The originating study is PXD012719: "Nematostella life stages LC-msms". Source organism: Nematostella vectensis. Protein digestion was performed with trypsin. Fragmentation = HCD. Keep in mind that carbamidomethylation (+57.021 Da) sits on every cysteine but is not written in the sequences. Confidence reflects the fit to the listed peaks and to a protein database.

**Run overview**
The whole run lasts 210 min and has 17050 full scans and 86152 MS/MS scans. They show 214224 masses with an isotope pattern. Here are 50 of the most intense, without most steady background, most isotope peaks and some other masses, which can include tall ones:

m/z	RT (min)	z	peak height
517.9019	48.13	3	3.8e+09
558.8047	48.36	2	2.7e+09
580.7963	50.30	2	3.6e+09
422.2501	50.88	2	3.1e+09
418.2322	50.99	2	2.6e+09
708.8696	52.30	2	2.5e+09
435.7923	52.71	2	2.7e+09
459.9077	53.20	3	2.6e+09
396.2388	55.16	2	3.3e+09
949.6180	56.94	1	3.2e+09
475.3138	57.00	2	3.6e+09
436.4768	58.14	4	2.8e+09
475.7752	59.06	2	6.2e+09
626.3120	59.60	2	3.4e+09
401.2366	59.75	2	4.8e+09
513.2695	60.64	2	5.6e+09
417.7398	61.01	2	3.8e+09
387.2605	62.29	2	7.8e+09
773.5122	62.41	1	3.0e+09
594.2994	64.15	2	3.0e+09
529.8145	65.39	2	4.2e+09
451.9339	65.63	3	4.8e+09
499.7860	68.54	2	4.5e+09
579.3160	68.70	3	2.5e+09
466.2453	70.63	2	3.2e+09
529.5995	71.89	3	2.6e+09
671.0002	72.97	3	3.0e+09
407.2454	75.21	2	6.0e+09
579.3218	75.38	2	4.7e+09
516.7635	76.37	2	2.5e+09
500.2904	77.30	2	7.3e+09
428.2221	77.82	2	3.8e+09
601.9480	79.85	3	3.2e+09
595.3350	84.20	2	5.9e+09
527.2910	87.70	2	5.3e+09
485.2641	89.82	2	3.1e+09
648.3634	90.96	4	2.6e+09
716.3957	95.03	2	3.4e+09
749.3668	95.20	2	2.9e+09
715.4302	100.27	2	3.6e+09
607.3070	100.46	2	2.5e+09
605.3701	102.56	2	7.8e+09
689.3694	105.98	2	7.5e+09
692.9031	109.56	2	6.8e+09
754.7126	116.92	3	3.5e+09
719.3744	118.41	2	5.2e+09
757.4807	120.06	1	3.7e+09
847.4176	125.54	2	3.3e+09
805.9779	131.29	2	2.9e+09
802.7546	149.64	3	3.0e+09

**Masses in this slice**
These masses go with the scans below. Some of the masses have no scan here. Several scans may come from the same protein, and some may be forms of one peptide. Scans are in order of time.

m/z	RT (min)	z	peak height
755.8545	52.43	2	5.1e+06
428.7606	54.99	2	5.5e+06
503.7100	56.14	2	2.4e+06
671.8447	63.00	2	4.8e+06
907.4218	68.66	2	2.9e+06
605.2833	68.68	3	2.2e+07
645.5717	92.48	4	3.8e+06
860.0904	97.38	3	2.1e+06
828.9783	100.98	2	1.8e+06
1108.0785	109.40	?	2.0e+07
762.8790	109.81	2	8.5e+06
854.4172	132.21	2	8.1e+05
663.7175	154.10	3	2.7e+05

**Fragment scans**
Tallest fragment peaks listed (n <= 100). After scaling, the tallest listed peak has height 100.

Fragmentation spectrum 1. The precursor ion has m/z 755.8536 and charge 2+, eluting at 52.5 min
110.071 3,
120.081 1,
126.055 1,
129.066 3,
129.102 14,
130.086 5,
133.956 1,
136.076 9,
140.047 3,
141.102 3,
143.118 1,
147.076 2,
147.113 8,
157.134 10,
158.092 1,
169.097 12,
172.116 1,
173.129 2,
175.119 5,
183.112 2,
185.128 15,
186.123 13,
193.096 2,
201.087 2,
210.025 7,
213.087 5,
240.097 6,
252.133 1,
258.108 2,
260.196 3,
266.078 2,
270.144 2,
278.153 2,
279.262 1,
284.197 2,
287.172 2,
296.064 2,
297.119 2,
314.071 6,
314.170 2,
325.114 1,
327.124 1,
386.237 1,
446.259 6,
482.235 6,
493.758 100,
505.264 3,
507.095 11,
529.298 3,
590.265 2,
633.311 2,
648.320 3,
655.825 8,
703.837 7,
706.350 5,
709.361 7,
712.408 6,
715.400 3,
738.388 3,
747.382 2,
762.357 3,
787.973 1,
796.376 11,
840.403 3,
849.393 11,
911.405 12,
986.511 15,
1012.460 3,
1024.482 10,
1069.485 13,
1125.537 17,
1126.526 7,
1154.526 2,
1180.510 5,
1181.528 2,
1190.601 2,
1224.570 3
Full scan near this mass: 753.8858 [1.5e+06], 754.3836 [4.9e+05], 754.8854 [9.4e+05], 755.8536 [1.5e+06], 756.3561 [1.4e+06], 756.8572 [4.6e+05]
Explained peaks:
129.102	y_1-H2O
130.086	y_1-NH3
136.076	imm Y
147.113	y_1
157.134	a_2
185.128	b_2
260.196	y_2
314.170	b_3
446.259	y_4
590.265	y_11-H2O 2+
648.320	y_6
762.357	y_7
849.393	y_8
1012.460	y_9
1069.485	y_10
1180.510	y_11-NH3
What it could be: {"LAEQGYSNSDGELK": 0.99}
Protein: K Homology domain-containing protein (NEMVEDRAFT_v1g247556, A7SUX0)

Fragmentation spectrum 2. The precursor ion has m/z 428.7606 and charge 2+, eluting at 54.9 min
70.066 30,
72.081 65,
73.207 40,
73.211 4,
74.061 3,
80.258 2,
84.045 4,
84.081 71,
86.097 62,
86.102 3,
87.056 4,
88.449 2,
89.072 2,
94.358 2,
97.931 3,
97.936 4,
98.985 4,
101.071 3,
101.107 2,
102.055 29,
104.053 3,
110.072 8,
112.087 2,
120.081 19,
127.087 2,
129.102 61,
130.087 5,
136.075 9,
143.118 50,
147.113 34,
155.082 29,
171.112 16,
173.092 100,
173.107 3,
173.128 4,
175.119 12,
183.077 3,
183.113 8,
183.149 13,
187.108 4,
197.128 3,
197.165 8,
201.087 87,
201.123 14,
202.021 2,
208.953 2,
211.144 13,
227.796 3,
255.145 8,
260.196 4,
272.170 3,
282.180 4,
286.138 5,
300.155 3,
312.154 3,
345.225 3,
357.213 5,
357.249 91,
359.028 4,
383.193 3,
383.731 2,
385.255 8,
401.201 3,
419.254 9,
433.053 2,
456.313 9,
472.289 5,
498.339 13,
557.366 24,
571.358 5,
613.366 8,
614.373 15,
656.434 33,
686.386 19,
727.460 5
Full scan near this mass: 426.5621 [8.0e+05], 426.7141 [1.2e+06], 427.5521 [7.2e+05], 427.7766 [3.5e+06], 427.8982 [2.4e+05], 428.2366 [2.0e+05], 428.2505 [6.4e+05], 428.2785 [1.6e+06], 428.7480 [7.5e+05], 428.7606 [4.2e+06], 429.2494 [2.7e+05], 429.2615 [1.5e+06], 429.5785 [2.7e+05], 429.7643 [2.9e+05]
Explained peaks:
70.066	imm P
72.081	imm V
74.061	imm T
84.045	imm E-H2O
84.081	imm K-NH3
86.097	imm L/I
101.107	imm K
102.055	imm E
129.102	y_1-H2O
130.087	y_1-NH3
147.113	y_1
173.092	a_2
173.128	int(VT-CO)
183.077	b_2-H2O
183.113	int(VT-H2O)
183.149	int(PI-CO)
197.128	int(VP)
201.087	b_2
201.123	int(VT)
211.144	int(PI)
260.196	y_2
300.155	b_3
357.249	y_3
383.193	b_4-H2O
401.201	b_4
456.313	y_4
557.366	y_5
656.434	y_6
What it could be: {"AEVTVPIK": 0.99}
Protein: K Homology domain-containing protein (NEMVEDRAFT_v1g247556, A7SUX0)

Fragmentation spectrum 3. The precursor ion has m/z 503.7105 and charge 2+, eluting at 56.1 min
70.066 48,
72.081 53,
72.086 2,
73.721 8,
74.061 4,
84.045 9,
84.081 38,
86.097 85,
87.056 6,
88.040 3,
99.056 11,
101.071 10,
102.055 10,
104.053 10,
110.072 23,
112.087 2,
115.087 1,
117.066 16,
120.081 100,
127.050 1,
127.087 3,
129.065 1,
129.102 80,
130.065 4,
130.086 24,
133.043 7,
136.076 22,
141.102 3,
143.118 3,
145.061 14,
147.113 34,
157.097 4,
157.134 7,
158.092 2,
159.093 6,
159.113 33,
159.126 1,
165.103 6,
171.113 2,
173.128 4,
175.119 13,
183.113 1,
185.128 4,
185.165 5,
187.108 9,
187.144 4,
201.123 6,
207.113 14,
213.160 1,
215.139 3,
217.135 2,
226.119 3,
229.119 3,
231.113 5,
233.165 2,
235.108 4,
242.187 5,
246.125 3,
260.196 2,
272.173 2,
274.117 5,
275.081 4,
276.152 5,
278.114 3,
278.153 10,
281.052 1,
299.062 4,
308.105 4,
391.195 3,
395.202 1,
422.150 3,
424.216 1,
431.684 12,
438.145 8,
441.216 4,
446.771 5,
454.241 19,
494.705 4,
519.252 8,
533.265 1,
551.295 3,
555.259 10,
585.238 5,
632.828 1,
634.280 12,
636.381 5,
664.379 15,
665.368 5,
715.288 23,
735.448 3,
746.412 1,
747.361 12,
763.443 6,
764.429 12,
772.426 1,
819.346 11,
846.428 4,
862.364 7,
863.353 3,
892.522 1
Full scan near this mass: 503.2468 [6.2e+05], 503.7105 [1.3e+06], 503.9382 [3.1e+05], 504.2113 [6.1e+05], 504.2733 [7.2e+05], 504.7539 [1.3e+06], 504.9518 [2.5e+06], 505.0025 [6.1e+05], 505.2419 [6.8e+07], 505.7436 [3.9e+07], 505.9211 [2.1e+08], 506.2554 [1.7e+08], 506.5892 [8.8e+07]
Explained peaks:
84.081	imm K-NH3
87.056	imm N
104.053	imm M
117.066	a_2
120.081	imm F
127.050	b_2-H2O
129.102	y_1-H2O
130.086	y_1-NH3
133.043	imm C(cam)
136.076	imm Y
145.061	b_2
147.113	y_1
274.117	b_3-H2O
278.153	y_2
422.150	int(FCN)
431.684	y_6 2+
438.145	int(CNY)
441.216	y_3
494.705	p-H2O 2+
555.259	y_4
715.288	y_5
862.364	y_6
What it could be: {"GSFCNYMK": 0.99}
Protein: K Homology domain-containing protein (NEMVEDRAFT_v1g247556, A7SUX0)

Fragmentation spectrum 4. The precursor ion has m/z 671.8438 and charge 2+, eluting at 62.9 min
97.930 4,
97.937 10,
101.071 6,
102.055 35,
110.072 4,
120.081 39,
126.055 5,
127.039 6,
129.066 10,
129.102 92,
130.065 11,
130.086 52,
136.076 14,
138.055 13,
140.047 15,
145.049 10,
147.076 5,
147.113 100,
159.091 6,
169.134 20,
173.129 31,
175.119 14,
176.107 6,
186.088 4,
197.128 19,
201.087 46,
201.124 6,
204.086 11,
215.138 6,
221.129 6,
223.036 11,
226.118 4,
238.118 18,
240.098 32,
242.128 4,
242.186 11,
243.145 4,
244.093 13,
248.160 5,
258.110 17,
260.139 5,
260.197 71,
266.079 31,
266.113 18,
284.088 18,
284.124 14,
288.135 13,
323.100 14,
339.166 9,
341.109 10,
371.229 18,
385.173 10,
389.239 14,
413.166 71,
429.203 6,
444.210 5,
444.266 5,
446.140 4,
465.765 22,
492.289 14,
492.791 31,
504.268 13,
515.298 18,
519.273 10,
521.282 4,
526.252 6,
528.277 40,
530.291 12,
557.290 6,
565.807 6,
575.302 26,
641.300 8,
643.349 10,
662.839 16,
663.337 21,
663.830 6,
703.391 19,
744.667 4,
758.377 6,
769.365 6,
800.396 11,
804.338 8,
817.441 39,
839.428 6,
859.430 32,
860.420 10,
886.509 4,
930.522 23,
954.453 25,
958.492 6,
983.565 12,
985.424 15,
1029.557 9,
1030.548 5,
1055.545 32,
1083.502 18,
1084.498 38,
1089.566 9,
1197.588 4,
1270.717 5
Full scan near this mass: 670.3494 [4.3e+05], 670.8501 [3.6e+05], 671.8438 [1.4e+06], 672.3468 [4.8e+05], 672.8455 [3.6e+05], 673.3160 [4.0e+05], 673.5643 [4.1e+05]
Explained peaks:
101.071	imm Q
102.055	imm E
129.102	y_1-H2O
130.086	y_1-NH3
147.113	y_1
242.186	y_2-H2O
260.197	y_2
266.113	b_3-H2O
284.124	b_3
371.229	y_3-H2O
385.173	a_4
389.239	y_3
413.166	b_4
444.210	int(KADE)
465.765	y_8 2+
504.268	y_4
521.282	y_9-H2O 2+
526.252	b_5
530.291	y_9 2+
557.290	y_5-H2O
565.807	y_10 2+
575.302	y_5
662.839	p-H2O 2+
663.337	p-NH3 2+
703.391	y_6
817.441	y_7
839.428	b_8
930.522	y_8
954.453	b_9
1083.502	b_10
What it could be: {"(pyro)-QTAELNKADELK": 0.99}
Protein: Large ribosomal subunit protein uL13 (NEMVEDRAFT_v1g188032, A7SBZ8)

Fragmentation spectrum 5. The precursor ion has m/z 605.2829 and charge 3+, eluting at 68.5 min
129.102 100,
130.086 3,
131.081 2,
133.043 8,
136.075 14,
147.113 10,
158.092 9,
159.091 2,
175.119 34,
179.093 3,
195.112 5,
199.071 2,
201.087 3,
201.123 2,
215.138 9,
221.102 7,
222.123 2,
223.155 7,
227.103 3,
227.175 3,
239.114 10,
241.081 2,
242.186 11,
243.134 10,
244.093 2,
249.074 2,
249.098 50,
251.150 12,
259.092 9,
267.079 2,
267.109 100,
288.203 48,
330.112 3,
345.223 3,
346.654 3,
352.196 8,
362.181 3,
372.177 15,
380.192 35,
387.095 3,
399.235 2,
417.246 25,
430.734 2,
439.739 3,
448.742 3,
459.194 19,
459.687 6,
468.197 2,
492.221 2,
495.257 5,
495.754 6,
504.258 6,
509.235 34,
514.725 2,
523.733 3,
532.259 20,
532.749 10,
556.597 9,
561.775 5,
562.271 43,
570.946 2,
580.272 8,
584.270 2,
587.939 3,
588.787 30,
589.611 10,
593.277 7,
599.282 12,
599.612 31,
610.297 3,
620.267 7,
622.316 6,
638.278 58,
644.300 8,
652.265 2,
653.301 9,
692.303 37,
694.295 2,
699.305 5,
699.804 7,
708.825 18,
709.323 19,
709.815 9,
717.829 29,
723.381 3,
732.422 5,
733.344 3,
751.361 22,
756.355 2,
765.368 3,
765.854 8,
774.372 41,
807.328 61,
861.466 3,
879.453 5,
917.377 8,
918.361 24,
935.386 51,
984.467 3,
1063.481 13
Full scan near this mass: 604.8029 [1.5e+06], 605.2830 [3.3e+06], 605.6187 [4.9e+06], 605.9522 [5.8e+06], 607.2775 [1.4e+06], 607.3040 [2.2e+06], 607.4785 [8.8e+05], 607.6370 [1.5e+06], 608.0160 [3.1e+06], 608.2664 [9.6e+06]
Explained peaks:
133.043	imm C(cam)
158.092	y_1-NH3
175.119	y_1
215.138	int(LE-CO)
223.155	int(HL-CO)
239.114	a_2
241.081	int(EE-H2O)
242.186	int(LK)
243.134	int(LE)
244.093	int(QD)
249.098	b_2-H2O
251.150	int(HL)
259.092	int(EE)
267.109	b_2
288.203	y_2
346.654	y_5 2+
352.196	a_3
362.181	b_3-H2O
372.177	int(LEE)
380.192	b_3
399.235	y_3-H2O
417.246	y_3
459.194	y_7-H2O 2+
459.687	y_7-NH3 2+
468.197	y_7 2+
495.257	b_8-H2O 2+
495.754	b_8-H2O 2+ 13C
504.258	b_8 2+
509.235	b_4
523.733	y_8-NH3 2+
561.775	b_9 2+
562.271	y_13 3+
580.272	y_9-NH3 2+
588.787	y_9 2+
599.282	p-H2O 3+
599.612	p-NH3 3+
620.267	b_5-H2O
638.278	b_5
644.300	y_10-H2O 2+
692.303	y_5
699.305	b_11 2+
699.804	b_11 2+ 13C
708.825	y_11-H2O 2+
709.323	y_11-NH3 2+
717.829	y_11 2+
733.344	b_6-H2O
751.361	b_6
765.368	y_12-H2O 2+
765.854	y_12-NH3 2+
774.372	y_12 2+
807.328	y_6
879.453	b_7
917.377	y_7-H2O
918.361	y_7-NH3
935.386	y_7
1063.481	y_8
What it could be: {"(ac)-SHLEELKQDCDELR": 0.99}
Protein: Calcyclin-binding protein (NEMVEDRAFT_v1g166897, A7S627)

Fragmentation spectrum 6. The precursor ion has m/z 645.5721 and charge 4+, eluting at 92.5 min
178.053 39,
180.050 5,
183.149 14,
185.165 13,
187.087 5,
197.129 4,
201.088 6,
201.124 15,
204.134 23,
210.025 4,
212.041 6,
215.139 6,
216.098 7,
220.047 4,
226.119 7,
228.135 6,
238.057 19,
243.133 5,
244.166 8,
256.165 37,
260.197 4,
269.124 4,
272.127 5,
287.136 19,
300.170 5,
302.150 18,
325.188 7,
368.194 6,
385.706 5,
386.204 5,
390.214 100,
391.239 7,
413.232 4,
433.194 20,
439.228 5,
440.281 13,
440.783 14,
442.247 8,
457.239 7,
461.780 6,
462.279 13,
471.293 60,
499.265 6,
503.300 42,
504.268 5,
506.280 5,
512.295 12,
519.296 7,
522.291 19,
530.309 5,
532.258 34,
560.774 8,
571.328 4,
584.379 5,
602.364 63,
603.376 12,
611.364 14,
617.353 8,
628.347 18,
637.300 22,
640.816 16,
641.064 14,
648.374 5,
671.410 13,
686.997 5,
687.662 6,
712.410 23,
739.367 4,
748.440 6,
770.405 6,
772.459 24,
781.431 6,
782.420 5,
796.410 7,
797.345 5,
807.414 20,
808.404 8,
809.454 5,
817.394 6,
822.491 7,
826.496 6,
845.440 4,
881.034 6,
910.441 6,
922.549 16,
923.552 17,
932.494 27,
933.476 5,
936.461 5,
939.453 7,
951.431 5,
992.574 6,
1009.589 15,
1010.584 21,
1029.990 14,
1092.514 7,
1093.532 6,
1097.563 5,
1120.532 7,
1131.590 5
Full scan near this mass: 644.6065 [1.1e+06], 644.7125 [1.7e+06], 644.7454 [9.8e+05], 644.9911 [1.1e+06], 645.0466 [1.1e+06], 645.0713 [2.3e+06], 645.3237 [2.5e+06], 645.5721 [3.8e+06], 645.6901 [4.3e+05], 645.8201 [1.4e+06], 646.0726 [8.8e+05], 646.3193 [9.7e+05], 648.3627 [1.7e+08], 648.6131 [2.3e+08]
Explained peaks:
226.119	b_2-H2O
385.706	b_7 2+
391.239	y_3
442.247	b_8 2+
519.296	b_4
560.774	y_10 2+
637.300	y_5
640.816	p-NH3 4+
641.064	p-NH3 4+ 13C
686.997	y_19 3+
770.405	b_7
807.414	y_7
936.461	y_8
1029.990	y_19 2+
1120.532	y_10
What it could be: {"KDFKPPGLN(deam)ESKDPSEGIMDLMK selected as M+2": 0.50}
Protein: Calcyclin-binding protein (NEMVEDRAFT_v1g166897, A7S627), if the peptide is right

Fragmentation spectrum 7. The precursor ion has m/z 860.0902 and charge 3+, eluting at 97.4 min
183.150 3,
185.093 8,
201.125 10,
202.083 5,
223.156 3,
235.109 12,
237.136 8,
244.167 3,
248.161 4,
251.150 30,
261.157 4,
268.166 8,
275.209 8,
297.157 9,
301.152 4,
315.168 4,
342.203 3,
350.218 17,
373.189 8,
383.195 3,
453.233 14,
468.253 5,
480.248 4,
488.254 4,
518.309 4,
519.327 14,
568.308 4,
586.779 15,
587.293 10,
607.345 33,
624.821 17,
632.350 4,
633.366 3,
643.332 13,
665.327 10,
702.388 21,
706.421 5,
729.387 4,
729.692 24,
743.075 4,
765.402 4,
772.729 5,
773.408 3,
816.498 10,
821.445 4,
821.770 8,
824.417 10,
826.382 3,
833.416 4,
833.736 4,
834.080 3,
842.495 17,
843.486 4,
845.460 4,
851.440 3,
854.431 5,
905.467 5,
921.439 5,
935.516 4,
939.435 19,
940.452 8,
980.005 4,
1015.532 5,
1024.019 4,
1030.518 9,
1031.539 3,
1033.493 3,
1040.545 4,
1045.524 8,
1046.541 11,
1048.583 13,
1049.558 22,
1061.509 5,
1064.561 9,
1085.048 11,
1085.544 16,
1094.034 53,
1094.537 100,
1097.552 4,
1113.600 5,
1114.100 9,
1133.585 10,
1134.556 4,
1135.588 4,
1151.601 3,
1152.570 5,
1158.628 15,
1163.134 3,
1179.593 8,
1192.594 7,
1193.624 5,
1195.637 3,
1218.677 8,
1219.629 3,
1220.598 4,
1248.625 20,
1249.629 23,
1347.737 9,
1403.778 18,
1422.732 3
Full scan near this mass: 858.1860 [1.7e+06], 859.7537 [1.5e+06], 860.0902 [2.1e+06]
Explained peaks:
235.109	a_2
268.166	int(PGL)
275.209	y_2
373.189	b_3-H2O
383.195	int(PGLN(deam))
468.253	y_8 2+
480.248	int(PPGLN(deam))
488.254	b_4
519.327	y_4
624.821	y_11 2+
665.327	b_12 2+
765.402	y_6
854.431	y_15 2+
935.516	y_8
1045.524	y_19 2+
1046.541	y_9-H2O
1064.561	y_9
1085.048	y_20-H2O 2+
1085.544	y_20-NH3 2+
1094.034	y_20 2+
1094.537	y_20 2+ 13C
1133.585	y_10-H2O
1134.556	y_10-NH3
1151.601	y_10
1248.625	y_11
1249.629	y_11 13C
What it could be: {"DFKPPGLN(deam)ESKDPSEGIMDLMKK selected as M+1": 0.90}
Protein: Calcyclin-binding protein (NEMVEDRAFT_v1g166897, A7S627)

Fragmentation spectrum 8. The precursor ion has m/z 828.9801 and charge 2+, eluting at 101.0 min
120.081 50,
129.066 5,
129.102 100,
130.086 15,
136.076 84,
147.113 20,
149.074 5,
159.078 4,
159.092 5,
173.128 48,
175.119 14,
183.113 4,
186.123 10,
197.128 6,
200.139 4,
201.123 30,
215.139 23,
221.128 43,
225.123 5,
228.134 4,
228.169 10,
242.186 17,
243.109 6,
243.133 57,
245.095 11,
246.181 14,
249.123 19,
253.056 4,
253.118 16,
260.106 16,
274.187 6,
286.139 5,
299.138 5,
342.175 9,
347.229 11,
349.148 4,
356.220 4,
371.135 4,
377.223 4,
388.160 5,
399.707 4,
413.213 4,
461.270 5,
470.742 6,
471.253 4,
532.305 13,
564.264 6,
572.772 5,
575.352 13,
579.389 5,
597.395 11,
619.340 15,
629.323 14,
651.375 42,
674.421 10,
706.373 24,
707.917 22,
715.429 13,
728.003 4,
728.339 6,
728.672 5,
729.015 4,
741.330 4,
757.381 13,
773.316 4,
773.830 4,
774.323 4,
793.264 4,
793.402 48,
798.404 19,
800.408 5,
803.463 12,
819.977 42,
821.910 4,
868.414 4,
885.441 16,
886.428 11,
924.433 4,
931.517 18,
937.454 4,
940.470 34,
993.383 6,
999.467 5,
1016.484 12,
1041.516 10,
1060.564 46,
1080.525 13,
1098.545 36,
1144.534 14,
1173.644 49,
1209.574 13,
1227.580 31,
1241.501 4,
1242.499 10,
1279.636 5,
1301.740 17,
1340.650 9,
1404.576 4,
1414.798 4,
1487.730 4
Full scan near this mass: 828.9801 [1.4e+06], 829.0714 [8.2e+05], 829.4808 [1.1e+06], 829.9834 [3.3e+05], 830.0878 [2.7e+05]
Explained peaks:
175.119	y_1
215.139	a_2
225.123	b_2-H2O
243.133	b_2
356.220	b_3
575.352	y_5
579.389	b_5-H2O
597.395	b_5
651.375	y_11 2+
674.421	y_6
707.917	y_12 2+
803.463	y_7
819.977	p-H2O 2+
931.517	y_8
1060.564	y_9
1173.644	y_10
1301.740	y_11
What it could be: {"ELIKLEQEVSLLSR": 0.99}
Protein: Calcyclin-binding protein (NEMVEDRAFT_v1g166897, A7S627)

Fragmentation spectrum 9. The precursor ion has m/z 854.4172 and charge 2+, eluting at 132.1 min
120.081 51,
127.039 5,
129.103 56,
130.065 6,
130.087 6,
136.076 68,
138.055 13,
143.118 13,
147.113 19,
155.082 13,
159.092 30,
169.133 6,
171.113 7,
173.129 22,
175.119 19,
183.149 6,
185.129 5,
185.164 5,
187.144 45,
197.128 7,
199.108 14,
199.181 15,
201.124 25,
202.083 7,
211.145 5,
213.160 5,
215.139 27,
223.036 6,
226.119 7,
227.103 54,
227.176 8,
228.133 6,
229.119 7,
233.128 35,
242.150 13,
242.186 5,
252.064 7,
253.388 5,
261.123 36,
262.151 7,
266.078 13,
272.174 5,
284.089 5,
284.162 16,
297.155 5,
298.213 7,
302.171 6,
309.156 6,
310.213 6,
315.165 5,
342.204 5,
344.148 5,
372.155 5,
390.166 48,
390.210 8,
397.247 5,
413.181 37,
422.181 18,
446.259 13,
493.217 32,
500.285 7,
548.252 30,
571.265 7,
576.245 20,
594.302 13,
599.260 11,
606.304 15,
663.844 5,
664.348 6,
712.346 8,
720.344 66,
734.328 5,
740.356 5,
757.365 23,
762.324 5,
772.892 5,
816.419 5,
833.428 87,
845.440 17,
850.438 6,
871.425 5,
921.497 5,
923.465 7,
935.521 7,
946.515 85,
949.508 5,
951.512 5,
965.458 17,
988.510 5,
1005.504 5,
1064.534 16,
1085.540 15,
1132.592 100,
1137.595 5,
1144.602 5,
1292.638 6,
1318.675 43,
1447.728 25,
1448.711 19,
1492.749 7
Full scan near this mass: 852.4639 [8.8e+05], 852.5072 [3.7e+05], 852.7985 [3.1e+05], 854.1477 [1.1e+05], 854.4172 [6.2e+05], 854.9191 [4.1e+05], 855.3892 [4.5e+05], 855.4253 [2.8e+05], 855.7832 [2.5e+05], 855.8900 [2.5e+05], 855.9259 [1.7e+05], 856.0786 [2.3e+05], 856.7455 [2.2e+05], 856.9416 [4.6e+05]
Explained peaks:
136.076	imm Y
159.092	imm W
175.119	y_1
185.129	int(LA)
199.108	int(PE-CO)
199.181	int(LL-CO)
227.103	int(PE)
227.176	int(LL)
228.133	int(LN)
233.128	a_2
261.123	b_2
262.151	y_2
372.155	b_3-H2O
390.166	b_3
413.181	int(PEW)
422.181	y_3
493.217	y_4
548.252	a_4
576.245	b_4
599.260	int(PEWW)
606.304	y_5
712.346	int(PEWWL)
720.344	y_6
734.328	a_5
762.324	b_5
772.892	y_12 2+
833.428	y_7
946.515	y_8
1132.592	y_9
1318.675	y_10
1447.728	y_11
What it could be: {"YPEWWLLNLACSR": 0.99}
Protein: medium-chain acyl-CoA ligase (NEMVEDRAFT_v1g182669, A7RW67)

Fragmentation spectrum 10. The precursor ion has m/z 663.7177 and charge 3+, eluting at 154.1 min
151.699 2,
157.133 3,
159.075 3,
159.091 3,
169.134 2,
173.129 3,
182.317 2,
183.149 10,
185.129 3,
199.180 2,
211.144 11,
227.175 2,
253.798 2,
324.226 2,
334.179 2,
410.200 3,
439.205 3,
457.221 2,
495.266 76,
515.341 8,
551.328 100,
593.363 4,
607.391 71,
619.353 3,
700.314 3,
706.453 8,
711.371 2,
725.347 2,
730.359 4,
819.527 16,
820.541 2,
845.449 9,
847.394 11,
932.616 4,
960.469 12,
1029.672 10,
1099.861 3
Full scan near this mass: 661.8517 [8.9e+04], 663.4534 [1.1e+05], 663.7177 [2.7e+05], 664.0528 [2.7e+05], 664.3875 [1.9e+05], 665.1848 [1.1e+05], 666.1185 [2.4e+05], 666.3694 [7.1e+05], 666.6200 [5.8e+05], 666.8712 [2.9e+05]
Explained peaks:
159.091	imm W
324.226	int(IPL)
439.205	b_4-H2O
457.221	b_4
515.341	y_9 2+
593.363	y_5
700.314	b_6
706.453	y_6
819.527	y_7
847.394	b_7
932.616	y_8
960.469	b_8
1029.672	y_9
What it could be: {"TAFHWGFIPLIIYLGLK": 0.99}
Protein: Mitochondrial import receptor subunit TOM7 homolog (NEMVEDRAFT_v1g240825, A7RUQ7)

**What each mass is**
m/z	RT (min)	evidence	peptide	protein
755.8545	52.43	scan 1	LAEQGYSNSDGELK	K Homology domain-containing protein (A7SUX0)
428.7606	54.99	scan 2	AEVTVPIK	K Homology domain-containing protein (A7SUX0)
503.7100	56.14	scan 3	GSFCNYMK	K Homology domain-containing protein (A7SUX0)
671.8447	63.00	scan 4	(pyro)-QTAELNKADELK	Large ribosomal subunit protein uL13 (A7SBZ8)
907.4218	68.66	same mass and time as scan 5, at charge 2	(ac)-SHLEELKQDCDELR	Calcyclin-binding protein (A7S627)
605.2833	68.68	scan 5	(ac)-SHLEELKQDCDELR	Calcyclin-binding protein (A7S627)
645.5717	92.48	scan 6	KDFKPPGLN(deam)ESKDPSEGIMDLMK selected as M+2 (only a guess)	Calcyclin-binding protein (A7S627), if the peptide is right
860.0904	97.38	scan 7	DFKPPGLN(deam)ESKDPSEGIMDLMKK selected as M+1	Calcyclin-binding protein (A7S627)
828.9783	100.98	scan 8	ELIKLEQEVSLLSR	Calcyclin-binding protein (A7S627)
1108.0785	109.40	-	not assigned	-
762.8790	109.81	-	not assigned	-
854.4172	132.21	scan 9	YPEWWLLNLACSR	medium-chain acyl-CoA ligase (A7RW67)
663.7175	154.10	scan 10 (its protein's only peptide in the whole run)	TAFHWGFIPLIIYLGLK	Mitochondrial import receptor subunit TOM7 homolog (A7RUQ7) (rests on one peptide)

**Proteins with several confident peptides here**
- Scans 1, 2 and 3: 3 peptides of K Homology domain-containing protein (NEMVEDRAFT_v1g247556, A7SUX0). These scans cover residues 344-351, 392-405 and 408-415 of its 853 residues.
- Scans 5, 7 and 8: 3 peptides of Calcyclin-binding protein (NEMVEDRAFT_v1g166897, A7S627). These scans cover residues 2-15, 33-46 and 176-198 of its 227 residues. Scan 6 may belong here too.